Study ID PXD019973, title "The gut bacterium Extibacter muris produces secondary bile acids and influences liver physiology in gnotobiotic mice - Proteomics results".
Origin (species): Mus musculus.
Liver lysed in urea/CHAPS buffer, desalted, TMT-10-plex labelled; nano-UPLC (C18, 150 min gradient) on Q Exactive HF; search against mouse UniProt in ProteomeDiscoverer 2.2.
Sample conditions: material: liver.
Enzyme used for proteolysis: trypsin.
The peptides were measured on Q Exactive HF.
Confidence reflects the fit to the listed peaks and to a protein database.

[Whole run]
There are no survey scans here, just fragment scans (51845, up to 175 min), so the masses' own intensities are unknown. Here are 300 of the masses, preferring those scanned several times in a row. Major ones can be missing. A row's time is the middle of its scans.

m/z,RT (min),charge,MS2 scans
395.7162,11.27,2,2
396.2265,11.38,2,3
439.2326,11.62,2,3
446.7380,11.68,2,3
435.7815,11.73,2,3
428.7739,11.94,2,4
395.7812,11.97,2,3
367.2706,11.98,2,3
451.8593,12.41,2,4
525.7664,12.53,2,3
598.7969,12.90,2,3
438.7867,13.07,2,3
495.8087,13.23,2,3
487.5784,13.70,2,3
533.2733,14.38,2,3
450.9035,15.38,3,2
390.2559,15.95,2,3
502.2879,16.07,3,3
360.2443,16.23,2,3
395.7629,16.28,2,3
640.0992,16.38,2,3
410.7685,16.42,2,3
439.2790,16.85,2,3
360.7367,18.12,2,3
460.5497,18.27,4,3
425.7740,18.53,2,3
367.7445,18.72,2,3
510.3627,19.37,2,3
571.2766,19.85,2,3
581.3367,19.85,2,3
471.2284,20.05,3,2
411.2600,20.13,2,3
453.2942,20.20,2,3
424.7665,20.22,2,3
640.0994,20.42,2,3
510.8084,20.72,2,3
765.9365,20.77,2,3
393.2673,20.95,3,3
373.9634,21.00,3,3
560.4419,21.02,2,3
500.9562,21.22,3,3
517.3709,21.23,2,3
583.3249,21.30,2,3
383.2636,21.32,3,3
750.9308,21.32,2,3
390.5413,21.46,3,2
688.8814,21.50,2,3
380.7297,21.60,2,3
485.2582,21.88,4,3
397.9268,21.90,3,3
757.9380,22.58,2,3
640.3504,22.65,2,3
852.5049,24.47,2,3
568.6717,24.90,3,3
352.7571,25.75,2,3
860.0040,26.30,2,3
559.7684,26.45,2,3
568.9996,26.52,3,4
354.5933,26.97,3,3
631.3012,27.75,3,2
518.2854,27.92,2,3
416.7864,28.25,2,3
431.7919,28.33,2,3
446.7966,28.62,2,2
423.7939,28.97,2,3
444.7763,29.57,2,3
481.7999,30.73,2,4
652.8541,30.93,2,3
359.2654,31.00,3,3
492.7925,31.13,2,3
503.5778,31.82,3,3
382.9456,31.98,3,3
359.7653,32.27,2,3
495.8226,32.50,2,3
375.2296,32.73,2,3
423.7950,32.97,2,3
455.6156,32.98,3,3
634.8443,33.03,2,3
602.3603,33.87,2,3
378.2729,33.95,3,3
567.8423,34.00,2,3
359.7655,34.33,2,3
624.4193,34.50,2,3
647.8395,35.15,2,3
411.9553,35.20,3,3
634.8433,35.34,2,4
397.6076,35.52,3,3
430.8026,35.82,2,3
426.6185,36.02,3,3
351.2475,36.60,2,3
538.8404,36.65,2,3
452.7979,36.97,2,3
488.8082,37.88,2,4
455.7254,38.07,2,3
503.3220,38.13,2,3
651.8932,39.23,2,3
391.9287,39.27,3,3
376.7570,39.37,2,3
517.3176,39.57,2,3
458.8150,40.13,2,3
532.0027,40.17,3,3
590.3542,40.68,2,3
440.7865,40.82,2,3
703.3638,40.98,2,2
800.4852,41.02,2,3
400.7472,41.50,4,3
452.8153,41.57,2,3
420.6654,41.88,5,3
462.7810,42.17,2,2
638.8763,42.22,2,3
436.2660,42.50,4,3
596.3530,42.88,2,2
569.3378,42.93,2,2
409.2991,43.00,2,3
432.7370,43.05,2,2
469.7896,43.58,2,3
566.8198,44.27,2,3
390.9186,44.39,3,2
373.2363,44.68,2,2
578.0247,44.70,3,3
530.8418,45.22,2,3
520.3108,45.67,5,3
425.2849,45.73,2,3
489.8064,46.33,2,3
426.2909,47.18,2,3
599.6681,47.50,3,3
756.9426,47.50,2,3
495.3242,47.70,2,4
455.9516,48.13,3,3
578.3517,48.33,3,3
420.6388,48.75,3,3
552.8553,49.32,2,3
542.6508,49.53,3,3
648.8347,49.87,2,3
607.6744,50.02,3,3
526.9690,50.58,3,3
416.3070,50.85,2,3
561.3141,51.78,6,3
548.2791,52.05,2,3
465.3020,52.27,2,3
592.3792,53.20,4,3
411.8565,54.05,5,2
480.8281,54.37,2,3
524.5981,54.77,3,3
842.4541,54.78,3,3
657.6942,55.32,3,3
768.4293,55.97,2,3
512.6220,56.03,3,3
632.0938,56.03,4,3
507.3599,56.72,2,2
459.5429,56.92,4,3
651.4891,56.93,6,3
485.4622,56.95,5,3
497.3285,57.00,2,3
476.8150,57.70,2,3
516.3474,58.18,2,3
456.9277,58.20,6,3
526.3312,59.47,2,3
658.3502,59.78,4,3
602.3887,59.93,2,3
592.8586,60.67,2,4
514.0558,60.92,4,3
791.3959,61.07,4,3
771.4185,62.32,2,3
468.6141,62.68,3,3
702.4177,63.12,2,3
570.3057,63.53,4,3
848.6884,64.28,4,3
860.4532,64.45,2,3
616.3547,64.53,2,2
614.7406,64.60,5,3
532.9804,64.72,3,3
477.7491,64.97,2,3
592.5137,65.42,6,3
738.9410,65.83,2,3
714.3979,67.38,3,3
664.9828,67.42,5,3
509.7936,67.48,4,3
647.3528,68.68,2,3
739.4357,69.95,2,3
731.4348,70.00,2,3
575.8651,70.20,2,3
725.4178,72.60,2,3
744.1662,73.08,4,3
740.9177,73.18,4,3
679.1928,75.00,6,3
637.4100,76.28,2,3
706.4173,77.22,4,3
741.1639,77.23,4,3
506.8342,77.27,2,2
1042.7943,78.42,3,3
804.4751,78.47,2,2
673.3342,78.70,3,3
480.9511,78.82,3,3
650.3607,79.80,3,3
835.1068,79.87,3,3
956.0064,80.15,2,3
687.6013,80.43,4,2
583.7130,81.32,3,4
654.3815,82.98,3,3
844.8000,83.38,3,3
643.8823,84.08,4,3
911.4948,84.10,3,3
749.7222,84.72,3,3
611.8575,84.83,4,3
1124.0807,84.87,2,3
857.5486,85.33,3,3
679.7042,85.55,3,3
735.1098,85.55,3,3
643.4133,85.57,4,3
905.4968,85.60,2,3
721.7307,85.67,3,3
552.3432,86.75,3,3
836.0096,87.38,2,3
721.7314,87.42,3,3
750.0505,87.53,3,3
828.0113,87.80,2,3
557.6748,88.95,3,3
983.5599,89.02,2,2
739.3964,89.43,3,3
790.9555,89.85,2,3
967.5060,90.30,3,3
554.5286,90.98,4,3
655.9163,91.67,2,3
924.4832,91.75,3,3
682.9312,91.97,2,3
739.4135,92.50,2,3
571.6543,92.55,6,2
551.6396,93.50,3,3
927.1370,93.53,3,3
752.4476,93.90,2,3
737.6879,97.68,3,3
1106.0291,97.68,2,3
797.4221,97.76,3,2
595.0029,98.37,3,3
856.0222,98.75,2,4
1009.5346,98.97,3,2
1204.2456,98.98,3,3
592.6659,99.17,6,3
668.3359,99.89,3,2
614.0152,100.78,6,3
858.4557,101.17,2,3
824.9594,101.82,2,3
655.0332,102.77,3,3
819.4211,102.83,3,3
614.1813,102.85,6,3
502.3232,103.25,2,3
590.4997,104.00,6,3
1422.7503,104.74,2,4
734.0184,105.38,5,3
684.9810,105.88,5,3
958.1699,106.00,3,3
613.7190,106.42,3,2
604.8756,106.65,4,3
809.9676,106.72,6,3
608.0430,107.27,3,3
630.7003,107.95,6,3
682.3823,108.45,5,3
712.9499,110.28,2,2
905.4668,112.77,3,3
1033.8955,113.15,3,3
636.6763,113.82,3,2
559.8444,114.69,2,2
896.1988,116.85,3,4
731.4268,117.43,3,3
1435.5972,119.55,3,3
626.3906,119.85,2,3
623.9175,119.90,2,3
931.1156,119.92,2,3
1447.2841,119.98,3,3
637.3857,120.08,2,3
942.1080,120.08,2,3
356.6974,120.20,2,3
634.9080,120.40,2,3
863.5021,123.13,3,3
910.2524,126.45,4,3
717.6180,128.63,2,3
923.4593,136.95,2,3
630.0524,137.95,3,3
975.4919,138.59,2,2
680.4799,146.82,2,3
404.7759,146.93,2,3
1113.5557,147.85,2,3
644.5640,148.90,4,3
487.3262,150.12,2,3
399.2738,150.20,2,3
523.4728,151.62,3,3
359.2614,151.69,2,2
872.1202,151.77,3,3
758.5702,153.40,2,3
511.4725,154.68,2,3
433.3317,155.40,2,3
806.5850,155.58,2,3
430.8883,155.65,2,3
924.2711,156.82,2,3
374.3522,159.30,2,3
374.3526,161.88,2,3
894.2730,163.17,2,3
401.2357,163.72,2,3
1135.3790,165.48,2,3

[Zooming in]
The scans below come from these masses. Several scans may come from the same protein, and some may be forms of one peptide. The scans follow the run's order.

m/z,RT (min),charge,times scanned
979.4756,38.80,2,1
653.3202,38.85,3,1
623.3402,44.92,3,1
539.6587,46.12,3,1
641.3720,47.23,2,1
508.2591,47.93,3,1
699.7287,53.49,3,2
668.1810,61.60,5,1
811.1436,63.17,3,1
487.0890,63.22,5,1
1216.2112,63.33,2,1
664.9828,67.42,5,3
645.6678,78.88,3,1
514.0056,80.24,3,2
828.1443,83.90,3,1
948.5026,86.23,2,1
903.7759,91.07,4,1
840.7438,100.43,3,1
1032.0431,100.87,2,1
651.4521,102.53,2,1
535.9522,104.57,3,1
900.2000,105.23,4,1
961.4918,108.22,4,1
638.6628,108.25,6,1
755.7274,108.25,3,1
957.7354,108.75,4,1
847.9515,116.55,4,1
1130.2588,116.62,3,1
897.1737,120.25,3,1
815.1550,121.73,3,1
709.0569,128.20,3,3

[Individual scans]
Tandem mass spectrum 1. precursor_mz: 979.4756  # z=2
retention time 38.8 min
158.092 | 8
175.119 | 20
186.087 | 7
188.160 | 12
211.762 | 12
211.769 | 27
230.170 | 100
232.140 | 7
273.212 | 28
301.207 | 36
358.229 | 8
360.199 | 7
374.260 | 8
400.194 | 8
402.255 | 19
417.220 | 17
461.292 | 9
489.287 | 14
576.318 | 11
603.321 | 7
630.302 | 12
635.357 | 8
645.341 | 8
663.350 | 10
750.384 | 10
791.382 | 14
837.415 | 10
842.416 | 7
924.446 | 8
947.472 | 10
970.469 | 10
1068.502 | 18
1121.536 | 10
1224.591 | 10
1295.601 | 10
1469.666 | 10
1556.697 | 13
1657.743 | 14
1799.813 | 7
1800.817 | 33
Explained peaks:
  175.119 y1
  232.140 y2
  360.199 y3
  417.220 y4
  603.321 y6
  791.382 y8
  947.472 y10
  1121.536 y12
  1295.601 y14
  1469.666 y16
  1556.697 y17
  1657.743 y18
  301.207 b1
  402.255 b2
  489.287 b3
  576.318 b4
  663.350 b5
  750.384 b6
  837.415 b7
  924.446 b8
  1068.502 b10
  1224.591 b12
  158.092 y1-NH3
  400.194 y4-NH3
  645.341 b5-H2O
  273.212 a1
  374.260 a2
  461.292 a3
  635.357 a5
  970.469 prec-H2O^2
  186.087 int(GQ)
  230.170 whole tag
Interpretation: (+229.16)-ATSSSSSSSGVGMSVGQGR [almost certain, 99%]
Protein: Lamin-B2 (Lmnb2, P21619)

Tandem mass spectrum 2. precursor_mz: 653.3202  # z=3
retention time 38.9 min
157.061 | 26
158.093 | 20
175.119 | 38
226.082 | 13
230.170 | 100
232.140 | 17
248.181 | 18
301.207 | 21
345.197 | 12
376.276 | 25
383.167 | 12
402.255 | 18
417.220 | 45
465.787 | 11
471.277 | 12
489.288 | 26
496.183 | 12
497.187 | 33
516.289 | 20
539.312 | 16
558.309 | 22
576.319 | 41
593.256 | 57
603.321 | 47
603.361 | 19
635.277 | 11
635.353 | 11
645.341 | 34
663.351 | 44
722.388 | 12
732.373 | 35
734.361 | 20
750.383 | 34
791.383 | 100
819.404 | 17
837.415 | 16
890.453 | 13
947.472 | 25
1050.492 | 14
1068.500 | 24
The same neutral mass as scan 1, at another charge and at about the same time. Shared peaks include scan 1's b7, b10, y1, y2, y4, y6, y8 and y10.
Explained peaks:
  175.119 y1
  232.140 y2
  417.220 y4
  516.289 y5
  603.321 y6
  734.361 y7
  791.383 y8
  890.453 y9
  947.472 y10
  301.207 b1
  402.255 b2
  489.288 b3
  576.319 b4
  663.351 b5
  750.383 b6
  837.415 b7
  1068.500 b10
  158.093 y1-NH3
  471.277 b3-H2O
  558.309 b4-H2O
  645.341 b5-H2O
  732.373 b6-H2O
  819.404 b7-H2O
  1050.492 b10-H2O
  635.353 a5
  722.388 a6
  230.170 whole tag
Interpretation: (+229.16)-ATSSSSSSSGVGMSVGQGR [almost certain, 99%]
Protein: Lamin-B2 (Lmnb2, P21619)

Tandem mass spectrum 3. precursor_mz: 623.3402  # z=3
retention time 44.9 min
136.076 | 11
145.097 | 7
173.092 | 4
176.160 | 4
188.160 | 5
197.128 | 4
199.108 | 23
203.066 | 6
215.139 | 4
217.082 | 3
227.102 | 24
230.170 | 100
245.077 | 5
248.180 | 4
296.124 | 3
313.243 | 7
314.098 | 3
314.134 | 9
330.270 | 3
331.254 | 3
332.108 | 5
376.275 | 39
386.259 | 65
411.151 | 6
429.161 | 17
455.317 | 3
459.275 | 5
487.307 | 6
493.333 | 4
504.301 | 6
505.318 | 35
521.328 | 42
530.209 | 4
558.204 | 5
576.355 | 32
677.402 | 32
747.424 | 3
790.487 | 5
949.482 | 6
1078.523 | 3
Explained peaks:
  376.275 y1
  505.318 y2
  576.355 y3
  677.402 y4
  790.487 y5
  521.328 b2
  747.424 b4
  949.482 b6
  1078.523 b7
  487.307 y2-H2O
  504.301 b2-NH3
  493.333 a2
  145.097 int(TA-CO)
  173.092 int(TA)
  197.128 int(LT-H2O)
  199.108 int(PE-CO)
  203.066 int(SD)
  215.139 int(LT)
  217.082 int(ES)
  227.102 int(PE)
  245.077 int(DE)
  296.124 int(PES-H2O)
  314.098 int(ESD-H2O)
  314.134 int(PES)
  332.108 int(ESD)
  429.161 int(PESD)
  455.317 int(K(+229.16)P)
  558.204 int(PESDE)
  136.076 imm(Y)
  230.170 whole tag
Interpretation: YK(+229.16)PESDELTAEK(+229.16) [almost certain, 99%]
Protein: Protein disulfide-isomerase (P4hb, P09103)

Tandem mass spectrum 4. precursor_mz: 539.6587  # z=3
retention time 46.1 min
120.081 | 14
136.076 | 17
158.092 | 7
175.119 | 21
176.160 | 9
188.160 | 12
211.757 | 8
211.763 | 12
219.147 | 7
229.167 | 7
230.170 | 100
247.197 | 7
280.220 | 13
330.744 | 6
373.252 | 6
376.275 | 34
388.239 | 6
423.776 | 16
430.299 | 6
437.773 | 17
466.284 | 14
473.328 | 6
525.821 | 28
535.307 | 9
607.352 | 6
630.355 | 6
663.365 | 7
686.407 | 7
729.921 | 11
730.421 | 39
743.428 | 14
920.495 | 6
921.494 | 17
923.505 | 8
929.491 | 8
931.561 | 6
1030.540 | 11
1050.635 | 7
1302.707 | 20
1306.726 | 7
Explained peaks:
  376.275 y1
  686.407 y3
  743.428 y4
  929.491 y6
  1030.540 y7
  373.252 b3^2
  437.773 b4^2
  931.561 b5
  466.284 b5^2
  120.081 imm(F)
  136.076 imm(Y)
  230.170 whole tag
Interpretation: (+229.16)-K(+229.16)TGEGFYK(+229.16) [almost certain, 99%]
Protein: Hydroxyacyl-coenzyme A dehydrogenase, mitochondrial (Hadh, Q61425)

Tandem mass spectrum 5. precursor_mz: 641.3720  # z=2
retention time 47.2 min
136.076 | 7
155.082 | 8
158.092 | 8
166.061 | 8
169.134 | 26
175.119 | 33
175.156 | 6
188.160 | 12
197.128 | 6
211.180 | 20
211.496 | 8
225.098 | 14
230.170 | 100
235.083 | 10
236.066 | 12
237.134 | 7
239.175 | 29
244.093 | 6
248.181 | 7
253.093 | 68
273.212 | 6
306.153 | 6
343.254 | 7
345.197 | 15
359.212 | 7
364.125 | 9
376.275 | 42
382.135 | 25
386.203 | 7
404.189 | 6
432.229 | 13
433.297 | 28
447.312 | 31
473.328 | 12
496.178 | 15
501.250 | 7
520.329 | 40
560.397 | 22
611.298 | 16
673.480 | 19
Explained peaks:
  376.275 y1
  447.312 y2
  560.397 y3
  673.480 y4
  253.093 b2
  382.135 b3
  496.178 b4
  235.083 b2-H2O
  364.125 b3-H2O
  225.098 a2
  230.170 whole tag
Interpretation: DHENIIIAK(+229.16) [almost certain, 99%]
Protein: Protein disulfide-isomerase (P4hb, P09103)

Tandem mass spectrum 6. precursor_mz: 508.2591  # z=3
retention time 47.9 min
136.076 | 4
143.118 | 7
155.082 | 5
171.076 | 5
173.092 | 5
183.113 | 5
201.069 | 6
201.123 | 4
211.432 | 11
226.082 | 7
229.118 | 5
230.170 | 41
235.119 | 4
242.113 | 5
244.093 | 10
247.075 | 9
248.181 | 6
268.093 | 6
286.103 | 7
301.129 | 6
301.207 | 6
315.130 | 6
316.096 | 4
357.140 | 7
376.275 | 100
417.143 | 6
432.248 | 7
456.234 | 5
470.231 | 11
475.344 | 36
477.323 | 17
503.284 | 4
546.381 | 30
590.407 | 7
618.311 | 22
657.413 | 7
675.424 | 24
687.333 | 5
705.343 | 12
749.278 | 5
Explained peaks:
  376.275 y1
  475.344 y2
  546.381 y3
  675.424 y4
  247.075 b2
  749.278 b7
  657.413 y4-H2O
  316.096 b3-H2O
  417.143 b4-H2O
  155.082 int(TA-H2O)
  173.092 int(TA)
  201.123 int(EV-CO)
  226.082 int(NE-H2O)
  229.118 int(EV)
  244.093 int(NE)
  315.130 int(ANE)
  230.170 whole tag
Interpretation: MDSTANEVEAVK(+229.16) [almost certain, 99%]
Protein: Protein disulfide-isomerase (P4hb, P09103)

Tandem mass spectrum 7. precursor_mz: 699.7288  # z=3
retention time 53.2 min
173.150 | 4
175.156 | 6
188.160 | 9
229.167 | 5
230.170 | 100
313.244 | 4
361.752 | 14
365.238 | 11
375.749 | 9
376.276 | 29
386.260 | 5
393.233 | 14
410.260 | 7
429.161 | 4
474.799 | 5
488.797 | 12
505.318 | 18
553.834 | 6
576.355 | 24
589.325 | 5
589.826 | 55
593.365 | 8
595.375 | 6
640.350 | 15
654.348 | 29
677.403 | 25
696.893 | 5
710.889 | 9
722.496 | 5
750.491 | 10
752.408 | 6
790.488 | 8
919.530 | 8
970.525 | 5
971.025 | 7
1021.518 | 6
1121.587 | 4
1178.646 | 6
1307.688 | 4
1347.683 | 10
Against scan 3, this peptide measures about 229.17 Da heavier. The peaks in common include scan 3's y1, y2, y3, y4 and y5. Shifted by that mass: scan 3's b2 to 750.491, b6 to 1178.646, b7 to 1307.688.
Explained peaks:
  376.276 y1
  505.318 y2
  576.355 y3
  677.403 y4
  790.488 y5
  919.530 y6
  1121.587 y8
  1347.683 y10
  393.233 b1
  750.491 b2
  375.749 b2^2
  488.797 b4^2
  1178.646 b6
  589.826 b6^2
  1307.688 b7
  654.348 b7^2
  710.889 b8^2
  752.408 b9-H2O^2
  365.238 a1
  722.496 a2
  429.161 int(PESD)
  230.170 whole tag
Interpretation: (+229.16)-YK(+229.16)PESDELTAEK(+229.16) [almost certain, 99%]
Protein: Protein disulfide-isomerase (P4hb, P09103)

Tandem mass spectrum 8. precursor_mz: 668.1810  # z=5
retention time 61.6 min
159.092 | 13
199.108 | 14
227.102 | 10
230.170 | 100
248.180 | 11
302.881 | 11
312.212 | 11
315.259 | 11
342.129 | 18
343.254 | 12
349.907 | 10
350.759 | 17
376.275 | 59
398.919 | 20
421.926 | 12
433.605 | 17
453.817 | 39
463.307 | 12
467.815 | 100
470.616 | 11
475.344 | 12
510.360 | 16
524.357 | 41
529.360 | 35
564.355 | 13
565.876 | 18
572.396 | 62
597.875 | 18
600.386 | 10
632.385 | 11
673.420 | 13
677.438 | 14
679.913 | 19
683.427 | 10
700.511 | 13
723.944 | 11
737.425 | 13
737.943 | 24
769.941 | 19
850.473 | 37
Explained peaks:
  376.275 y1
  475.344 y2
  572.396 y3
  529.360 y5^2
  679.913 y7^2
  737.425 y8^2
  850.473 y10^2
  343.254 b1
  700.511 b2
  350.759 b2^2
  467.815 b4^2
  312.212 b4^3
  524.357 b5^2
  349.907 b5^3
  597.875 b6^2
  398.919 b6^3
  470.616 b8^3
  769.941 b9^2
  683.427 y4-NH3
  632.385 b7-H2O^2
  315.259 a1
  199.108 int(PE-CO)
  227.102 int(PE)
  342.129 int(PED)
  159.092 imm(W)
  230.170 whole tag
Interpretation: (+229.16)-IK(+229.16)PHLM(+15.99)SQEVPEDWDK(+229.16)QPVK(+229.16) [almost certain, 99%]
Protein: Protein disulfide-isomerase (P4hb, P09103)

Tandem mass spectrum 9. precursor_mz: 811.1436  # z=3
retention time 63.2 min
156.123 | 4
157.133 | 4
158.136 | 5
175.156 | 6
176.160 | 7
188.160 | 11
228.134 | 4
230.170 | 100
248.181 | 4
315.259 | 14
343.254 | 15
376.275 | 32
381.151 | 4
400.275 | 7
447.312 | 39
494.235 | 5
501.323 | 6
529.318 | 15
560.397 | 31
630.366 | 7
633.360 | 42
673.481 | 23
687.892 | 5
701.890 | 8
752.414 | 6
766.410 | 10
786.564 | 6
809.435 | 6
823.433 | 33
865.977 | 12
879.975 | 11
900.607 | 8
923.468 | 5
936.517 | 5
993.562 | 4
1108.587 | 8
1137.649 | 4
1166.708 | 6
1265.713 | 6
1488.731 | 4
Against scan 5, the neutral mass is about 1149.68 Da heavier. Shared peaks include scan 5's y1, y2, y3 and y4.
Explained peaks:
  376.275 y1
  447.312 y2
  560.397 y3
  673.481 y4
  786.564 y5
  900.607 y6
  1166.708 y8
  343.254 b1
  400.275 b2
  529.318 b3
  630.366 b4
  1265.713 b7
  633.360 b7^2
  701.890 b8^2
  766.410 b9^2
  823.433 b10^2
  879.975 b11^2
  936.517 b12^2
  315.259 a1
  501.323 a3
  228.134 int(NI)
  381.151 int(HEN)
  494.235 int(HENI)
  230.170 whole tag
Interpretation: (+229.16)-LGETYK(+229.16)DHENIIIAK(+229.16) [almost certain, 99%]
Protein: Protein disulfide-isomerase (P4hb, P09103)

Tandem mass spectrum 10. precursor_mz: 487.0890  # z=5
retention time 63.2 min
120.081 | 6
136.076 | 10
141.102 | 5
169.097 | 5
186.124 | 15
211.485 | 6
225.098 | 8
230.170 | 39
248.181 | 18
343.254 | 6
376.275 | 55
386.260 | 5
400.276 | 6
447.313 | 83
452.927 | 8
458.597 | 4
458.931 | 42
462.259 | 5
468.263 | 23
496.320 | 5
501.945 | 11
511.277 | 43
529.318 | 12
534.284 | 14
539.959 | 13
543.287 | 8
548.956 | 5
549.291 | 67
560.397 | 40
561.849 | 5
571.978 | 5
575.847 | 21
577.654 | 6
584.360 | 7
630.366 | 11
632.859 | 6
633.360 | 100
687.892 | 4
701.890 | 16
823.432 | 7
Same neutral mass as scan 9, at another charge and at about the same time. Recurring here: that scan's b3, b4, b7^2, b8^2, b10^2, y1, y2 and y3.
Explained peaks:
  376.275 y1
  447.313 y2
  560.397 y3
  343.254 b1
  400.276 b2
  529.318 b3
  630.366 b4
  575.847 b6^2
  633.360 b7^2
  701.890 b8^2
  468.263 b8^3
  511.277 b9^3
  823.432 b10^2
  549.291 b10^3
  632.859 y9-NH3^2
  136.076 imm(Y)
  230.170 whole tag
Interpretation: (+229.16)-LGETYK(+229.16)DHENIIIAK(+229.16) [almost certain, 99%]
Protein: Protein disulfide-isomerase (P4hb, P09103)

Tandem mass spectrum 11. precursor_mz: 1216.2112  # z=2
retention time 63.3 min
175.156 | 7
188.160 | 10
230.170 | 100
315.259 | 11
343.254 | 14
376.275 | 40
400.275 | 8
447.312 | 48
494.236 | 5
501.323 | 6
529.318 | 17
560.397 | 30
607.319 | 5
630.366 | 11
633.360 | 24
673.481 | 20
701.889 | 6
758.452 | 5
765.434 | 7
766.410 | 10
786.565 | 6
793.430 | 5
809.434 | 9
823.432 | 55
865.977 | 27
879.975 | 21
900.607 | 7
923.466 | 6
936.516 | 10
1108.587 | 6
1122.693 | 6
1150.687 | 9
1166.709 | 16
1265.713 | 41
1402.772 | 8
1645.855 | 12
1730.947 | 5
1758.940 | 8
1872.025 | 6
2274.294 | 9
The same neutral mass as scan 10, at another charge and at about the same time. The peaks in common include scan 10's b3, b4, b7^2, b8^2, b10^2, y1, y2 and y3.
Explained peaks:
  376.275 y1
  447.312 y2
  560.397 y3
  673.481 y4
  786.565 y5
  900.607 y6
  1166.709 y8
  343.254 b1
  400.275 b2
  529.318 b3
  630.366 b4
  793.430 b5
  1150.687 b6
  1265.713 b7
  633.360 b7^2
  1402.772 b8
  701.889 b8^2
  766.410 b9^2
  1645.855 b10
  823.432 b10^2
  1758.940 b11
  879.975 b11^2
  1872.025 b12
  936.516 b12^2
  315.259 a1
  501.323 a3
  765.434 a5
  1122.693 a6
  1730.947 a11
  494.236 int(HENI)
  230.170 whole tag
Interpretation: (+229.16)-LGETYK(+229.16)DHENIIIAK(+229.16) [almost certain, 99%]
Protein: Protein disulfide-isomerase (P4hb, P09103)

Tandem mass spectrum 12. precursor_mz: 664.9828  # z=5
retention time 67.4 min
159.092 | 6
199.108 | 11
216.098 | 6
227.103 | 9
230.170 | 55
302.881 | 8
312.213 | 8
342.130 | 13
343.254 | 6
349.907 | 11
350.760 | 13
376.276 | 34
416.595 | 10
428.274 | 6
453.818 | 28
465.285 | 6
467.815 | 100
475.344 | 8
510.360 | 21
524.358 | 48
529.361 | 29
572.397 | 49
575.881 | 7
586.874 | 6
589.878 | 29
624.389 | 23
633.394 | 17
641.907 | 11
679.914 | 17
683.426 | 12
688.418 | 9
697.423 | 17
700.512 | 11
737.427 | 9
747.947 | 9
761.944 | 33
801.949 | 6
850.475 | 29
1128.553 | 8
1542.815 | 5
Relative to scan 8, the neutral mass is about 15.99 Da lighter. Recurring here: that scan's b5^3, y1, y2, y3, y5^2, y7^2, y8^2 and y10^2. Moved by the same mass, divided by the ion's charge: that scan's b6^2 to 589.878, b8^3 to 465.285, b9^2 to 761.944.
Explained peaks:
  376.276 y1
  475.344 y2
  572.397 y3
  529.361 y5^2
  586.874 y6^2
  679.914 y7^2
  737.427 y8^2
  801.949 y9^2
  850.475 y10^2
  343.254 b1
  700.512 b2
  350.760 b2^2
  467.815 b4^2
  312.213 b4^3
  524.358 b5^2
  349.907 b5^3
  589.878 b6^2
  633.394 b7^2
  697.423 b8^2
  465.285 b8^3
  761.944 b9^2
  683.426 y4-NH3
  624.389 b7-H2O^2
  688.418 b8-H2O^2
  199.108 int(PE-CO)
  216.098 int(SQ)
  227.103 int(PE)
  342.130 int(PED)
  159.092 imm(W)
  230.170 whole tag
Interpretation: (+229.16)-IK(+229.16)PHLMSQEVPEDWDK(+229.16)QPVK(+229.16) [almost certain, 99%]
Protein: Protein disulfide-isomerase (P4hb, P09103)

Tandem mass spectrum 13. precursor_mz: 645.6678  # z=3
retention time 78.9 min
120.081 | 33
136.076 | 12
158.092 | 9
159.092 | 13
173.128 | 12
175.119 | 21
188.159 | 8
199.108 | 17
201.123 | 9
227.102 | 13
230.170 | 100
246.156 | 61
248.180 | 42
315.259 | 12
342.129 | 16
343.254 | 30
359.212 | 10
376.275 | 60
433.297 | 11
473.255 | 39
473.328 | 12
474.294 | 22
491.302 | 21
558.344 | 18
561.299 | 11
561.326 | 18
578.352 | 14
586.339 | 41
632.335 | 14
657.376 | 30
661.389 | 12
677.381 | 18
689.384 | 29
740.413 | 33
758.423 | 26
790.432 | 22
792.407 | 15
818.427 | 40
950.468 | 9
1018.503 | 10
Explained peaks:
  376.275 y1
  491.302 y2
  246.156 y2^2
  677.381 y3
  792.407 y4
  1018.503 y6
  343.254 b1
  474.294 b2
  561.326 b3
  689.384 b4
  818.427 b5
  315.259 a1
  661.389 a4
  790.432 a5
  342.129 int(PED)
  159.092 imm(W)
  230.170 whole tag
Interpretation: (+229.16)-LMSQEVPEDWDK(+229.16) [almost certain, 99%]
Protein: Protein disulfide-isomerase (P4hb, P09103)

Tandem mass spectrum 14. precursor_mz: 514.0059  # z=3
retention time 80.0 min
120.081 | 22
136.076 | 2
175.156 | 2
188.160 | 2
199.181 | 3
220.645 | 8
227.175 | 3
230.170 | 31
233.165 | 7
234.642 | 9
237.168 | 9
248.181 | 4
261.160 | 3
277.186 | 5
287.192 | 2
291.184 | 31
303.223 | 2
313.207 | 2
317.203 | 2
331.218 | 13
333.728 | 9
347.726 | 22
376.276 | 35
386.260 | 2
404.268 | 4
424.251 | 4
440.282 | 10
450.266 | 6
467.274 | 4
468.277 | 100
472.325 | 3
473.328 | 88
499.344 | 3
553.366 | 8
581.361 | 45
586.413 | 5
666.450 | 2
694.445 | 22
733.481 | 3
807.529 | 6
Explained peaks:
  376.276 y1
  473.328 y2
  237.168 y2^2
  586.413 y3
  733.481 y4
  331.218 b1
  468.277 b2
  234.642 b2^2
  581.361 b3
  291.184 b3^2
  694.445 b4
  347.726 b4^2
  807.529 b5
  404.268 b5^2
  450.266 b2-H2O
  303.223 a1
  440.282 a2
  553.366 a3
  666.450 a4
  199.181 int(IL-CO)
  227.175 int(IL)
  233.165 int(LF-CO)
  261.160 int(LF)
  120.081 imm(F)
  230.170 whole tag
Interpretation: (+229.16)-THILLFLPK(+229.16) [almost certain, 99%]
Protein: Protein disulfide-isomerase (P4hb, P09103)

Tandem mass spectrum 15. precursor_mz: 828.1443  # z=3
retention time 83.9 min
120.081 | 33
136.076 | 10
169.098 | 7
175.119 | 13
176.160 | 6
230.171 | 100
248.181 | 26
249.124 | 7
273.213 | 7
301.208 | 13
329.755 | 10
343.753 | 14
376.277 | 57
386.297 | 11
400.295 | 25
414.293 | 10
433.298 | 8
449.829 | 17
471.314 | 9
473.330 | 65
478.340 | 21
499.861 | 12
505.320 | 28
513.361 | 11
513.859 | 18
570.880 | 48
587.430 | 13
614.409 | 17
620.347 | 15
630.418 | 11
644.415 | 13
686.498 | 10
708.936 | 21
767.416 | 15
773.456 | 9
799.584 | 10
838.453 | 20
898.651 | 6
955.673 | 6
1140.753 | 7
Explained peaks:
  376.277 y1
  505.320 y2
  620.347 y3
  767.416 y4
  838.453 y5
  587.430 b1
  686.498 b2
  343.753 b2^2
  799.584 b3
  400.295 b3^2
  898.651 b4
  449.829 b4^2
  955.673 b5
  478.340 b5^2
  513.859 b6^2
  1140.753 b7
  570.880 b7^2
  644.415 b8^2
  708.936 b9^2
  773.456 b10^2
  120.081 imm(F)
  230.171 whole tag
Interpretation: (+229.16)-K(+229.16)VLVGANFEEVAFDEK(+229.16) [almost certain, 99%]
Protein: Protein disulfide-isomerase (P4hb, P09103)

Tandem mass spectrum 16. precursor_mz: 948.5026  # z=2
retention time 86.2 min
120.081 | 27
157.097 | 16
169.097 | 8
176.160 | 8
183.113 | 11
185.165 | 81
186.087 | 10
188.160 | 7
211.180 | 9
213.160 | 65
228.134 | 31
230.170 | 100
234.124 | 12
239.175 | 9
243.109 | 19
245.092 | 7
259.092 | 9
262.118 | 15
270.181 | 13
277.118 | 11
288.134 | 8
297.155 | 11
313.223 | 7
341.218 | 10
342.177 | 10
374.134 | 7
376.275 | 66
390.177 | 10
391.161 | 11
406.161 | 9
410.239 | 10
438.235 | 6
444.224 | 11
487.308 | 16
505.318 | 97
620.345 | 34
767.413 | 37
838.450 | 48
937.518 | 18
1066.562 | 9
Relative to scan 15, the neutral mass is about 586.42 Da lighter. Recurring here: scan 15's y1, y2, y3, y4 and y5. Moved by the same mass: that scan's b3 to 213.160 (b2 here).
Explained peaks:
  376.275 y1
  505.318 y2
  620.345 y3
  767.413 y4
  838.450 y5
  937.518 y6
  1066.562 y7
  213.160 b2
  487.308 y2-H2O
  185.165 a2
  157.097 int(VG)
  186.087 int(AN)
  228.134 int(VGA)
  234.124 int(NF-CO)
  243.109 int(GAN)
  259.092 int(EE)
  262.118 int(NF)
  270.181 int(LVG)
  277.118 int(FE)
  341.218 int(LVGA)
  342.177 int(VGAN)
  390.177 int(GANF)
  391.161 int(NFE)
  406.161 int(FEE)
  120.081 imm(F)
  230.170 whole tag
Interpretation: VLVGANFEEVAFDEK(+229.16) [almost certain, 99%]
Protein: Protein disulfide-isomerase (P4hb, P09103)

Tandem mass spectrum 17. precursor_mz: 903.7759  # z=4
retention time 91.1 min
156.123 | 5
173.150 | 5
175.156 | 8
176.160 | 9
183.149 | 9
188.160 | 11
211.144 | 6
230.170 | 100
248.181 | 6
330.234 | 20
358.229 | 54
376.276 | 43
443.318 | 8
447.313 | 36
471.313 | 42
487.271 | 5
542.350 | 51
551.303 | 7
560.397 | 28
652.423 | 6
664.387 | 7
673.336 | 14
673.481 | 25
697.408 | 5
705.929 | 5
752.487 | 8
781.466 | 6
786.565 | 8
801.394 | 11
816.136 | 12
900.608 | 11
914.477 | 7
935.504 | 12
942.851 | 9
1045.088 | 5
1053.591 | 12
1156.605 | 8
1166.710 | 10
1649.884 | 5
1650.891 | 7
Relative to scan 9, the neutral mass is about 1180.67 Da heavier. Shared peaks include that scan's y1, y2, y3, y4, y5, y6 and y8.
Explained peaks:
  376.276 y1
  447.313 y2
  560.397 y3
  673.481 y4
  786.565 y5
  900.608 y6
  1166.710 y8
  1045.088 y14^2
  358.229 b1
  471.313 b2
  542.350 b3
  752.487 b5
  1053.591 b7
  705.929 b8^2
  816.136 b15^3
  942.851 b18^3
  330.234 a1
  443.318 a2
  183.149 int(PI-CO)
  211.144 int(PI)
  230.170 whole tag
Interpretation: (+229.16)-QLAPIWDK(+229.16)LGETYK(+229.16)DHENIIIAK(+229.16) [almost certain, 99%]
Protein: Protein disulfide-isomerase (P4hb, P09103)

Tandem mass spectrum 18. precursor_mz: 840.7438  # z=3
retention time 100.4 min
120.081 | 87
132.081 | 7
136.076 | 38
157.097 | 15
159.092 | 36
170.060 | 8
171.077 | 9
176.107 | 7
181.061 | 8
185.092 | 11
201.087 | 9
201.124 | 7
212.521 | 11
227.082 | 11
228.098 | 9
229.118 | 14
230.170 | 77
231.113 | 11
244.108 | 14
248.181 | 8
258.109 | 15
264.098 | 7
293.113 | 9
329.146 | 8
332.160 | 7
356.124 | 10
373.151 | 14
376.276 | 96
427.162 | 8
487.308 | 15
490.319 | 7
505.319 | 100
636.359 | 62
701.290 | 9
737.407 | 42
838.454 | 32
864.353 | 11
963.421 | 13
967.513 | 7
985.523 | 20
Explained peaks:
  376.276 y1
  505.319 y2
  636.359 y3
  737.407 y4
  838.454 y5
  985.523 y6
  244.108 b2
  373.151 b3
  701.290 b7
  864.353 b8
  963.421 b9
  487.308 y2-H2O
  967.513 y6-H2O
  157.097 int(GV)
  201.087 int(EA)
  201.124 int(VE-CO)
  229.118 int(VE)
  258.109 int(GEA)
  293.113 int(EY)
  329.146 int(EAGA)
  120.081 imm(F)
  136.076 imm(Y)
  159.092 imm(W)
  230.170 whole tag
Interpretation: WGEAGAEYVVESTGVFTTMEK(+229.16) [almost certain, 99%]
Protein: Glyceraldehyde-3-phosphate dehydrogenase (Gapdh, P16858)

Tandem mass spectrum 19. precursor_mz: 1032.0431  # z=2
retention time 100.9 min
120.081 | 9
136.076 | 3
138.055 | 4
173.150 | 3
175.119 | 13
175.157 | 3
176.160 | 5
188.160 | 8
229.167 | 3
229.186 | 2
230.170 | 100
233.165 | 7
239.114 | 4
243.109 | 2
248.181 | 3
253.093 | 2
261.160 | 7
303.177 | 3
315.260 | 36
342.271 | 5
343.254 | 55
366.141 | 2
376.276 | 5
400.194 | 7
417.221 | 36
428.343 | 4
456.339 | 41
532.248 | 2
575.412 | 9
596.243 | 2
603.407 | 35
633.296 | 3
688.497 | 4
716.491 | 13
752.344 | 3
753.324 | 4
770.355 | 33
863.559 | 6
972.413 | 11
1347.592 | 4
Explained peaks:
  175.119 y1
  303.177 y2
  417.221 y3
  532.248 y4
  633.296 y5
  770.355 y6
  972.413 y8
  1347.592 y11
  343.254 b1
  456.339 b2
  603.407 b3
  716.491 b4
  863.559 b5
  400.194 y3-NH3
  752.344 y6-H2O
  753.324 y6-NH3
  315.260 a1
  428.343 a2
  575.412 a3
  688.497 a4
  233.165 int(LF-CO)
  239.114 int(HT)
  243.109 int(NQ)
  253.093 int(DH)
  261.160 int(LF)
  120.081 imm(F)
  230.170 whole tag
Interpretation: (+229.16)-ILFIFIDSDHTDNQR [almost certain, 99%]
Protein: Protein disulfide-isomerase (P4hb, P09103)

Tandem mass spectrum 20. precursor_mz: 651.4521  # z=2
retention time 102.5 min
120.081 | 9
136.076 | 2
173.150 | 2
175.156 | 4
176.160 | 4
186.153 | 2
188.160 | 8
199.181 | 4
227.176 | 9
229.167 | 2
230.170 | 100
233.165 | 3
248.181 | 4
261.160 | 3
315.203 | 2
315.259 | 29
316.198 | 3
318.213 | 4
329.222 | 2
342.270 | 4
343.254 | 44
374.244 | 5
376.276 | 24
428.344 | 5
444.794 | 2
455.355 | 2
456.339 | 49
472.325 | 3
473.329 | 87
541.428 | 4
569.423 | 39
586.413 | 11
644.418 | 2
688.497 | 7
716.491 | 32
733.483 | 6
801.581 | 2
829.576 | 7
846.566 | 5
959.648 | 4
Against scan 14, the neutral mass is about 238.11 Da lighter. The peaks in common include that scan's y1, y2, y3 and y4. Moved by the same mass: scan 14's b3 to 343.254 (b1 here), b4 to 456.339 (b2 here), b5 to 569.423 (b3 here).
Explained peaks:
  376.276 y1
  473.329 y2
  586.413 y3
  733.483 y4
  846.566 y5
  959.648 y6
  343.254 b1
  456.339 b2
  569.423 b3
  716.491 b4
  829.576 b5
  315.259 a1
  428.344 a2
  541.428 a3
  688.497 a4
  801.581 a5
  199.181 int(LL-CO)
  227.176 int(LL)
  233.165 int(LF-CO)
  261.160 int(LF)
  374.244 int(LLF)
  120.081 imm(F)
  230.170 whole tag
Interpretation: (+229.16)-ILLFLPK(+229.16) [almost certain, 99%]
Protein: Protein disulfide-isomerase (P4hb, P09103)

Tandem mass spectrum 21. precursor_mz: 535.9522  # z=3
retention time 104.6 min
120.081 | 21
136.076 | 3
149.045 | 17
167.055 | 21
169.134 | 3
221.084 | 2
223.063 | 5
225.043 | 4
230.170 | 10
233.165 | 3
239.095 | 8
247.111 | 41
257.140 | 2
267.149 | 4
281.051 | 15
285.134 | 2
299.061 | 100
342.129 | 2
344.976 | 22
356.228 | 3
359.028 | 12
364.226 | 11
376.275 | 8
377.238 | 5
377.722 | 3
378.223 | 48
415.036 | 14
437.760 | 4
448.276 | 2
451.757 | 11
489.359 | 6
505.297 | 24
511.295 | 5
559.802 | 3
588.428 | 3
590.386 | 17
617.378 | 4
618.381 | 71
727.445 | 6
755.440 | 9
Explained peaks:
  247.111 y2
  377.238 b1
  448.276 b2
  505.297 b3
  618.381 b4
  755.440 b5
  378.223 b5^2
  451.757 b6^2
  590.386 a4
  727.445 a5
  257.140 int(HF-CO)
  285.134 int(HF)
  120.081 imm(F)
  230.170 whole tag
Interpretation: (+229.16)-FAGLHFFNPVPM [almost certain, 99%]
Protein: Hydroxyacyl-coenzyme A dehydrogenase, mitochondrial (Hadh, Q61425)

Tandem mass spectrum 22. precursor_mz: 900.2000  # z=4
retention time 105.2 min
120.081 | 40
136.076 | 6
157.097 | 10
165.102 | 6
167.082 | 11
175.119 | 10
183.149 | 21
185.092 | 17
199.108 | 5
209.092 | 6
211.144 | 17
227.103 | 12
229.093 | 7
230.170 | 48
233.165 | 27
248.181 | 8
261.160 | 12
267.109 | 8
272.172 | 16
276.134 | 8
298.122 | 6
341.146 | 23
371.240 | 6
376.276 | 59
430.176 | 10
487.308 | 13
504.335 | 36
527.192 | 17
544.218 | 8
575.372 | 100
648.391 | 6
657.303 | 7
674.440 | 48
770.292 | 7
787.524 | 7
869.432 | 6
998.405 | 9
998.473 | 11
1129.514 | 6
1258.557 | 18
Explained peaks:
  376.276 y1
  504.335 y2
  575.372 y3
  674.440 y4
  787.524 y5
  261.160 b2
  869.432 b7
  998.473 b8
  1129.514 b9
  1258.557 b10
  487.308 y2-NH3
  233.165 a2
  157.097 int(PS-CO)
  167.082 int(PS-H2O)
  183.149 int(PL-CO)
  185.092 int(PS)
  199.108 int(EP-CO)
  209.092 int(EP-H2O)
  211.144 int(PL)
  227.103 int(EP)
  229.093 int(NN)
  267.109 int(HE)
  276.134 int(FQ)
  341.146 int(PEN)
  430.176 int(PSMN)
  527.192 int(HEME)
  544.218 int(PSMNN)
  657.303 int(PSMNNL)
  120.081 imm(F)
  230.170 whole tag
Interpretation: FILDGWHEMEPENPLFQPSPSMNNLVAQK(+229.16) [highly likely, 90%]
Protein: Hydroxyacyl-coenzyme A dehydrogenase, mitochondrial (Hadh, Q61425)

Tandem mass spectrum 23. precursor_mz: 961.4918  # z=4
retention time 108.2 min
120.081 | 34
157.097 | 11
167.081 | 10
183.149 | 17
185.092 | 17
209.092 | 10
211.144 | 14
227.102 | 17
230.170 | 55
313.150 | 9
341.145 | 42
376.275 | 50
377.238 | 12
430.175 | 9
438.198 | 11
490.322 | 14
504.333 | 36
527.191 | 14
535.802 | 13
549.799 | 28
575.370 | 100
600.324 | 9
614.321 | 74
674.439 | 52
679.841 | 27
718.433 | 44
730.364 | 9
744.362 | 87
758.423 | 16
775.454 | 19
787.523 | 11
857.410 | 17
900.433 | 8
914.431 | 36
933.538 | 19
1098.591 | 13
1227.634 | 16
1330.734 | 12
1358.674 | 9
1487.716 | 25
Compared with scan 22, the neutral mass is about 245.17 Da heavier. The peaks in common include scan 22's y1, y2, y3, y4 and y5.
Explained peaks:
  376.275 y1
  504.333 y2
  575.370 y3
  674.439 y4
  787.523 y5
  377.238 b1
  490.322 b2
  718.433 b4
  775.454 b5
  1098.591 b7
  549.799 b7^2
  1227.634 b8
  614.321 b8^2
  1358.674 b9
  679.841 b9^2
  1487.716 b10
  744.362 b10^2
  857.410 b12^2
  914.431 b13^2
  157.097 int(PS-CO)
  167.081 int(PS-H2O)
  183.149 int(PL-CO)
  185.092 int(PS)
  209.092 int(EP-H2O)
  211.144 int(PL)
  227.102 int(EP)
  313.150 int(QPS)
  341.145 int(PEN)
  438.198 int(PENP)
  527.191 int(HEME)
  120.081 imm(F)
  230.170 whole tag
Interpretation: (+229.16)-FILDGWHEMEPENPLFQPSPSM(+15.99)NNLVAQK(+229.16) [highly likely, 95%]
Protein: Hydroxyacyl-coenzyme A dehydrogenase, mitochondrial (Hadh, Q61425)

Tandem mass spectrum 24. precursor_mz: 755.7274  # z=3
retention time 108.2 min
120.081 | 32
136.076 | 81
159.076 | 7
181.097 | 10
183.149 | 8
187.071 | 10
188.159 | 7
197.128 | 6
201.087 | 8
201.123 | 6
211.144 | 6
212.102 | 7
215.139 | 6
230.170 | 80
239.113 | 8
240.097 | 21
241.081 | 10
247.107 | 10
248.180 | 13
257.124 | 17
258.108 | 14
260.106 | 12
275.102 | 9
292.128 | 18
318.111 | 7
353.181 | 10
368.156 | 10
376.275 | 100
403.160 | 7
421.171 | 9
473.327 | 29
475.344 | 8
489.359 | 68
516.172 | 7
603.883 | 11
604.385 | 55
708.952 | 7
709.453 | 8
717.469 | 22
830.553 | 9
Explained peaks:
  376.275 y1
  489.359 y2
  604.385 y3
  717.469 y4
  830.553 y5
  187.071 b2
  318.111 b3
  159.076 a2
  201.087 int(AE)
  240.097 int(QE-H2O)
  257.124 int(QQ)
  258.108 int(QE)
  260.106 int(MQ)
  292.128 int(YQ)
  403.160 int(EYQ-H2O)
  421.171 int(EYQ)
  136.076 imm(Y)
  230.170 whole tag
Interpretation: DAMQQQLAEYQELLDIK(+229.16) [highly likely, 90%]
Protein: Lamin-B2 (Lmnb2, P21619)

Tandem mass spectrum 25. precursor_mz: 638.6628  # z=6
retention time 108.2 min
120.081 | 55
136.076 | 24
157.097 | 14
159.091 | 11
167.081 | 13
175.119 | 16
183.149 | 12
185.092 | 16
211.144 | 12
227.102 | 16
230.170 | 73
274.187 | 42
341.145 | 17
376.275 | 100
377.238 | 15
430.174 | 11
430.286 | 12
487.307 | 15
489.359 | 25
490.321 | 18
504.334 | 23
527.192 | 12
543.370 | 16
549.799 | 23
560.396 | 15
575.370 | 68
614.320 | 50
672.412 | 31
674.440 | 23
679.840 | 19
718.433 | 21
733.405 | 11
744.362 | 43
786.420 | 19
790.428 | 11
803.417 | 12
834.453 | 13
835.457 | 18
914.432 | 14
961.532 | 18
Relative to scan 22, this peptide measures about 229.16 Da heavier. Shared peaks include scan 22's y1, y2, y3 and y4. Shifted by that mass: scan 22's b2 to 490.321.
Explained peaks:
  376.275 y1
  504.334 y2
  575.370 y3
  674.440 y4
  377.238 b1
  490.321 b2
  718.433 b4
  961.532 b6
  549.799 b7^2
  614.320 b8^2
  679.840 b9^2
  744.362 b10^2
  914.432 b13^2
  487.307 y2-NH3
  157.097 int(PS-CO)
  167.081 int(PS-H2O)
  183.149 int(PL-CO)
  185.092 int(PS)
  211.144 int(PL)
  227.102 int(EP)
  341.145 int(PEN)
  430.174 int(PSMN)
  527.192 int(HEME)
  120.081 imm(F)
  159.091 imm(W)
  230.170 whole tag
Interpretation: (+229.16)-FILDGWHEMEPENPLFQPSPSMNNLVAQK(+229.16) [highly likely, 90%]
Protein: Hydroxyacyl-coenzyme A dehydrogenase, mitochondrial (Hadh, Q61425)

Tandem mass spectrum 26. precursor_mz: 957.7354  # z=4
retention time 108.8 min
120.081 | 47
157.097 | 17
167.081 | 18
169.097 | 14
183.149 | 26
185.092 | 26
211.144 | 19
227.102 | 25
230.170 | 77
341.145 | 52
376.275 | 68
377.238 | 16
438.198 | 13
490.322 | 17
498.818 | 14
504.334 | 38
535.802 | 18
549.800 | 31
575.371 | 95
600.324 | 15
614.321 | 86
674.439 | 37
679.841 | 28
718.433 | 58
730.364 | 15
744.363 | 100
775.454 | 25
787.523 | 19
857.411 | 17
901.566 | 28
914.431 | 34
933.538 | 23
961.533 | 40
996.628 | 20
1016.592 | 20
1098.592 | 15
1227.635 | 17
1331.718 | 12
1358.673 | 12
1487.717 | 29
Against scan 25, the neutral mass is about 0.98 Da heavier. Recurring here: that scan's b8^2, b9^2, b10^2, b13^2, y1, y2, y3 and y4.
Explained peaks:
  376.275 y1
  504.334 y2
  575.371 y3
  674.439 y4
  787.523 y5
  901.566 y6
  1016.592 y7
  1331.718 y10
  377.238 b1
  490.322 b2
  718.433 b4
  775.454 b5
  961.533 b6
  1098.592 b7
  549.800 b7^2
  1227.635 b8
  614.321 b8^2
  1358.673 b9
  679.841 b9^2
  1487.717 b10
  744.363 b10^2
  857.411 b12^2
  914.431 b13^2
  933.538 a6
  157.097 int(PS-CO)
  167.081 int(PS-H2O)
  183.149 int(PL-CO)
  185.092 int(PS)
  211.144 int(PL)
  227.102 int(EP)
  341.145 int(PEN)
  438.198 int(PENP)
  120.081 imm(F)
  230.170 whole tag
Interpretation: (+229.16)-FILDGWHEMEPENPLFQPSPSMN(+0.98)NLVAQK(+229.16) [highly likely, 95%]
Protein: Hydroxyacyl-coenzyme A dehydrogenase, mitochondrial (Hadh, Q61425)

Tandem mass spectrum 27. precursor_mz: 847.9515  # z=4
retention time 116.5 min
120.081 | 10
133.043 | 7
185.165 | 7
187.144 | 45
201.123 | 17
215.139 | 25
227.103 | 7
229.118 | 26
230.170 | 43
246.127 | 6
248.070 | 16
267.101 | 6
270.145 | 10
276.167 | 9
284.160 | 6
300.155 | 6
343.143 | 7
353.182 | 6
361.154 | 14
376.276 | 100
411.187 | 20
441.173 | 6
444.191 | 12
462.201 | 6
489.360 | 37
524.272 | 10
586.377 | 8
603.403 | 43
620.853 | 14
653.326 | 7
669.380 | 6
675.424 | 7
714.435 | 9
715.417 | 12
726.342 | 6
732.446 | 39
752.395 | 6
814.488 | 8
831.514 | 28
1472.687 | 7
Explained peaks:
  376.276 y1
  489.360 y2
  603.403 y3
  732.446 y4
  831.514 y5
  215.139 b2
  462.201 b4
  586.377 y3-NH3
  714.435 y4-H2O
  715.417 y4-NH3
  814.488 y5-NH3
  284.160 b3-H2O
  444.191 b4-H2O
  187.144 a2
  201.123 int(LS)
  229.118 int(DL)
  248.070 int(SC(+57.02))
  300.155 int(VEA)
  343.143 int(LSC(+57.02)-H2O)
  361.154 int(LSC(+57.02))
  441.173 int(HSTD)
  133.043 imm(C(cam))
  230.170 whole tag
Interpretation: TLSC(+57.02)LSTSTDAASVVHSTDLVVEAIVENLK(+229.16) [about even, 60%]
Protein: Hydroxyacyl-coenzyme A dehydrogenase, mitochondrial (Hadh, Q61425), if the peptide is right

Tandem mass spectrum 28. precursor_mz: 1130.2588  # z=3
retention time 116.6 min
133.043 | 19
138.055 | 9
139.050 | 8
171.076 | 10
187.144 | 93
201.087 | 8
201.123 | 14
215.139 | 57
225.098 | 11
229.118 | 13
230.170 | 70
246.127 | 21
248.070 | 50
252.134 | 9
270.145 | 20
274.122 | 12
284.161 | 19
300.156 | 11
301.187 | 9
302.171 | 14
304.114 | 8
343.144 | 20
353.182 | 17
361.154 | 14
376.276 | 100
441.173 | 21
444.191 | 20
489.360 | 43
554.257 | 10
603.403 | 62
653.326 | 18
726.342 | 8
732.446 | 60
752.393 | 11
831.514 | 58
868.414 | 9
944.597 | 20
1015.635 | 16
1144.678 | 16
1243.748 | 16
Explained peaks:
  376.276 y1
  489.360 y2
  603.403 y3
  732.446 y4
  831.514 y5
  944.597 y6
  1015.635 y7
  1144.678 y8
  1243.748 y9
  215.139 b2
  302.171 b3
  284.161 b3-H2O
  444.191 b4-H2O
  187.144 a2
  201.087 int(EA)
  201.123 int(LS)
  225.098 int(HS)
  229.118 int(DL)
  246.127 int(C(+57.02)L-CO)
  248.070 int(SC(+57.02))
  274.122 int(C(+57.02)L)
  300.156 int(VEA)
  304.114 int(STD)
  343.144 int(LSC(+57.02)-H2O)
  361.154 int(LSC(+57.02))
  441.173 int(HSTD)
  133.043 imm(C(cam))
  230.170 whole tag
Interpretation: TLSC(+57.02)LSTSTDAASVVHSTDLVVEAIVENLK(+229.16) [highly likely, 90%]
Protein: Hydroxyacyl-coenzyme A dehydrogenase, mitochondrial (Hadh, Q61425)

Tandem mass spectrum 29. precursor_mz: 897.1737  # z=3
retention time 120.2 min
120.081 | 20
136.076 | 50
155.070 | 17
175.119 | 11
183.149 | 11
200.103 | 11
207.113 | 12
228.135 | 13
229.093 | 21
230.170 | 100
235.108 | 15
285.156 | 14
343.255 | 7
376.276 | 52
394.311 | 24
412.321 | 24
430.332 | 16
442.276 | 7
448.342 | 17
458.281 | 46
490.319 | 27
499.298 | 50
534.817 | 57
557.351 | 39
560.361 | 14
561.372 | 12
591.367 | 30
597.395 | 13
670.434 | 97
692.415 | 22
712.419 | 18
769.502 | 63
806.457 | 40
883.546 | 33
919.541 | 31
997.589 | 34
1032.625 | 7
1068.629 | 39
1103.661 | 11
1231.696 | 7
Explained peaks:
  376.276 y1
  490.319 y2
  591.367 y3
  692.415 y4
  806.457 y5
  919.541 y6
  1032.625 y7
  1103.661 y8
  343.255 b1
  458.281 b2
  557.351 b3
  670.434 b4
  769.502 b5
  883.546 b6
  997.589 b7
  1068.629 b8
  1231.696 b9
  200.103 int(QA)
  207.113 int(AY-CO)
  228.135 int(VQ)
  229.093 int(NN)
  235.108 int(AY)
  285.156 int(GVQ)
  136.076 imm(Y)
  230.170 whole tag
Interpretation: (+229.16)-LDVLVNNAYAGVQAILNTTNK(+229.16) [highly likely, 90%]
Protein: Dehydrogenase/reductase SDR family member 1 (Dhrs1, Q99L04)

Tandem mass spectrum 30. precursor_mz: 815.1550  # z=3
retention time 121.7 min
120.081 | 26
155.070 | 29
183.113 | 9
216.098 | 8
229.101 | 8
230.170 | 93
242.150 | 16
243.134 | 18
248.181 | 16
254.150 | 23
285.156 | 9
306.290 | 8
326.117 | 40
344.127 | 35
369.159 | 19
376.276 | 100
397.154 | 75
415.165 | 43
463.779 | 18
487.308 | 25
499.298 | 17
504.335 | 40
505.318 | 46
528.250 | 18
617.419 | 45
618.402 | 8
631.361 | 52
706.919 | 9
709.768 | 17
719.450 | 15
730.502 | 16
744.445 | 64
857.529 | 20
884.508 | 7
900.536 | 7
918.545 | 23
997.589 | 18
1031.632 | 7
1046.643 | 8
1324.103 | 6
Explained peaks:
  376.276 y1
  505.318 y2
  618.402 y3
  719.450 y4
  918.545 y6
  1031.632 y7
  487.308 b3
  631.361 b5
  744.445 b6
  857.529 b7
  900.536 y6-H2O
  997.589 b9-H2O
  242.150 int(ALG)
  285.156 int(LGN)
  230.170 whole tag
Interpretation: (+229.16)-AVSSGILSALGNLLAQTIEK(+229.16) [almost certain, 99%]
Protein: Peroxisomal membrane protein 2 (Pxmp2, P42925)

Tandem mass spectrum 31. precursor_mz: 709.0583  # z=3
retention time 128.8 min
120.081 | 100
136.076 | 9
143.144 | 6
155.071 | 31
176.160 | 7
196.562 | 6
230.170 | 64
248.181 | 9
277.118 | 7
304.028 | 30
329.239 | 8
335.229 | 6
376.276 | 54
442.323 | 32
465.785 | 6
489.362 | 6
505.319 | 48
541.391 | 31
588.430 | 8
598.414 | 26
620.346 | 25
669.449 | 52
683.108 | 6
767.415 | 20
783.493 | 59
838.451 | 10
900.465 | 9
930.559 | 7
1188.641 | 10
Compared with scan 16, the neutral mass is about 229.16 Da heavier. Recurring here: that scan's y1, y2, y3, y4 and y5. Moved by the same mass: that scan's b2 to 442.323.
Explained peaks:
  376.276 y1
  505.319 y2
  620.346 y3
  767.415 y4
  838.451 y5
  329.239 b1
  442.323 b2
  541.391 b3
  598.414 b4
  669.449 b5
  783.493 b6
  930.559 b7
  1188.641 b9
  277.118 int(FE)
  120.081 imm(F)
  230.170 whole tag
Interpretation: (+229.16)-VLVGANFEEVAFDEK(+229.16) [almost certain, 99%]
Protein: Protein disulfide-isomerase (P4hb, P09103)

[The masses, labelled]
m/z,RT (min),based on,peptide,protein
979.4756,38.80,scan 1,(+229.16)-ATSSSSSSSGVGMSVGQGR,Lmnb2
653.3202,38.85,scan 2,(+229.16)-ATSSSSSSSGVGMSVGQGR,Lmnb2
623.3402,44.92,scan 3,YK(+229.16)PESDELTAEK(+229.16),P4hb
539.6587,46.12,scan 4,(+229.16)-K(+229.16)TGEGFYK(+229.16),Hadh
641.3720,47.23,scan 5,DHENIIIAK(+229.16),P4hb
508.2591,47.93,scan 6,MDSTANEVEAVK(+229.16),P4hb
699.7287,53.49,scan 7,(+229.16)-YK(+229.16)PESDELTAEK(+229.16),P4hb
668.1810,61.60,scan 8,(+229.16)-IK(+229.16)PHLM(+15.99)SQEVPEDWDK(+229.16)QPVK(+229.16),P4hb
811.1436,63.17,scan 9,(+229.16)-LGETYK(+229.16)DHENIIIAK(+229.16),P4hb
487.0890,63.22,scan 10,(+229.16)-LGETYK(+229.16)DHENIIIAK(+229.16),P4hb
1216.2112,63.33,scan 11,(+229.16)-LGETYK(+229.16)DHENIIIAK(+229.16),P4hb
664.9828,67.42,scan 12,(+229.16)-IK(+229.16)PHLMSQEVPEDWDK(+229.16)QPVK(+229.16),P4hb
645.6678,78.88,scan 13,(+229.16)-LMSQEVPEDWDK(+229.16),P4hb
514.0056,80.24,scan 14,(+229.16)-THILLFLPK(+229.16),P4hb
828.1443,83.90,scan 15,(+229.16)-K(+229.16)VLVGANFEEVAFDEK(+229.16),P4hb
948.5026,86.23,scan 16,VLVGANFEEVAFDEK(+229.16),P4hb
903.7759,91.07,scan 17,(+229.16)-QLAPIWDK(+229.16)LGETYK(+229.16)DHENIIIAK(+229.16),P4hb
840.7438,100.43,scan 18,WGEAGAEYVVESTGVFTTMEK(+229.16),Gapdh
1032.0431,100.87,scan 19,(+229.16)-ILFIFIDSDHTDNQR,P4hb
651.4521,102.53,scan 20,(+229.16)-ILLFLPK(+229.16),P4hb
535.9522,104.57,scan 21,(+229.16)-FAGLHFFNPVPM,Hadh
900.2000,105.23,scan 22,FILDGWHEMEPENPLFQPSPSMNNLVAQK(+229.16),Hadh
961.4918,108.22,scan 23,(+229.16)-FILDGWHEMEPENPLFQPSPSM(+15.99)NNLVAQK(+229.16),Hadh
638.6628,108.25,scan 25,(+229.16)-FILDGWHEMEPENPLFQPSPSMNNLVAQK(+229.16),Hadh
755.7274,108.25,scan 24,DAMQQQLAEYQELLDIK(+229.16),Lmnb2
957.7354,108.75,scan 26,(+229.16)-FILDGWHEMEPENPLFQPSPSMN(+0.98)NLVAQK(+229.16),Hadh
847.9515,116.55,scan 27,TLSC(+57.02)LSTSTDAASVVHSTDLVVEAIVENLK(+229.16) (uncertain),"Hadh, if the peptide is right"
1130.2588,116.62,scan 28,TLSC(+57.02)LSTSTDAASVVHSTDLVVEAIVENLK(+229.16),Hadh
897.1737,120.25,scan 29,(+229.16)-LDVLVNNAYAGVQAILNTTNK(+229.16),Dhrs1
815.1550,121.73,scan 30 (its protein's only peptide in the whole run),(+229.16)-AVSSGILSALGNLLAQTIEK(+229.16),Pxmp2 (rests on one peptide)
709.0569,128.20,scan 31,(+229.16)-VLVGANFEEVAFDEK(+229.16),P4hb

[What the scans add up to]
- Scans 1, 2 and 24: 2 peptides of Lamin-B2 (Lmnb2, P21619). These scans cover residues 343-359 and 395-413 of its 596 residues.
- Scans 3, 5, 6, 7, 8, 9, 10, 11, 12, 13, 14, 15, 16, 17, 19, 20 and 31: 12 peptides of Protein disulfide-isomerase (P4hb, P09103). These scans cover residues 257-265, 288-302, 329-340, 353-387 and 404-438 of its 509 residues.
- Scans 4, 21, 22, 23, 25, 26 and 28: 4 peptides of Hydroxyacyl-coenzyme A dehydrogenase, mitochondrial (Hadh, Q61425). These scans cover residues 96-125, 166-177, 272-300 and 305-312 of its 314 residues. Scan 27 may belong here too.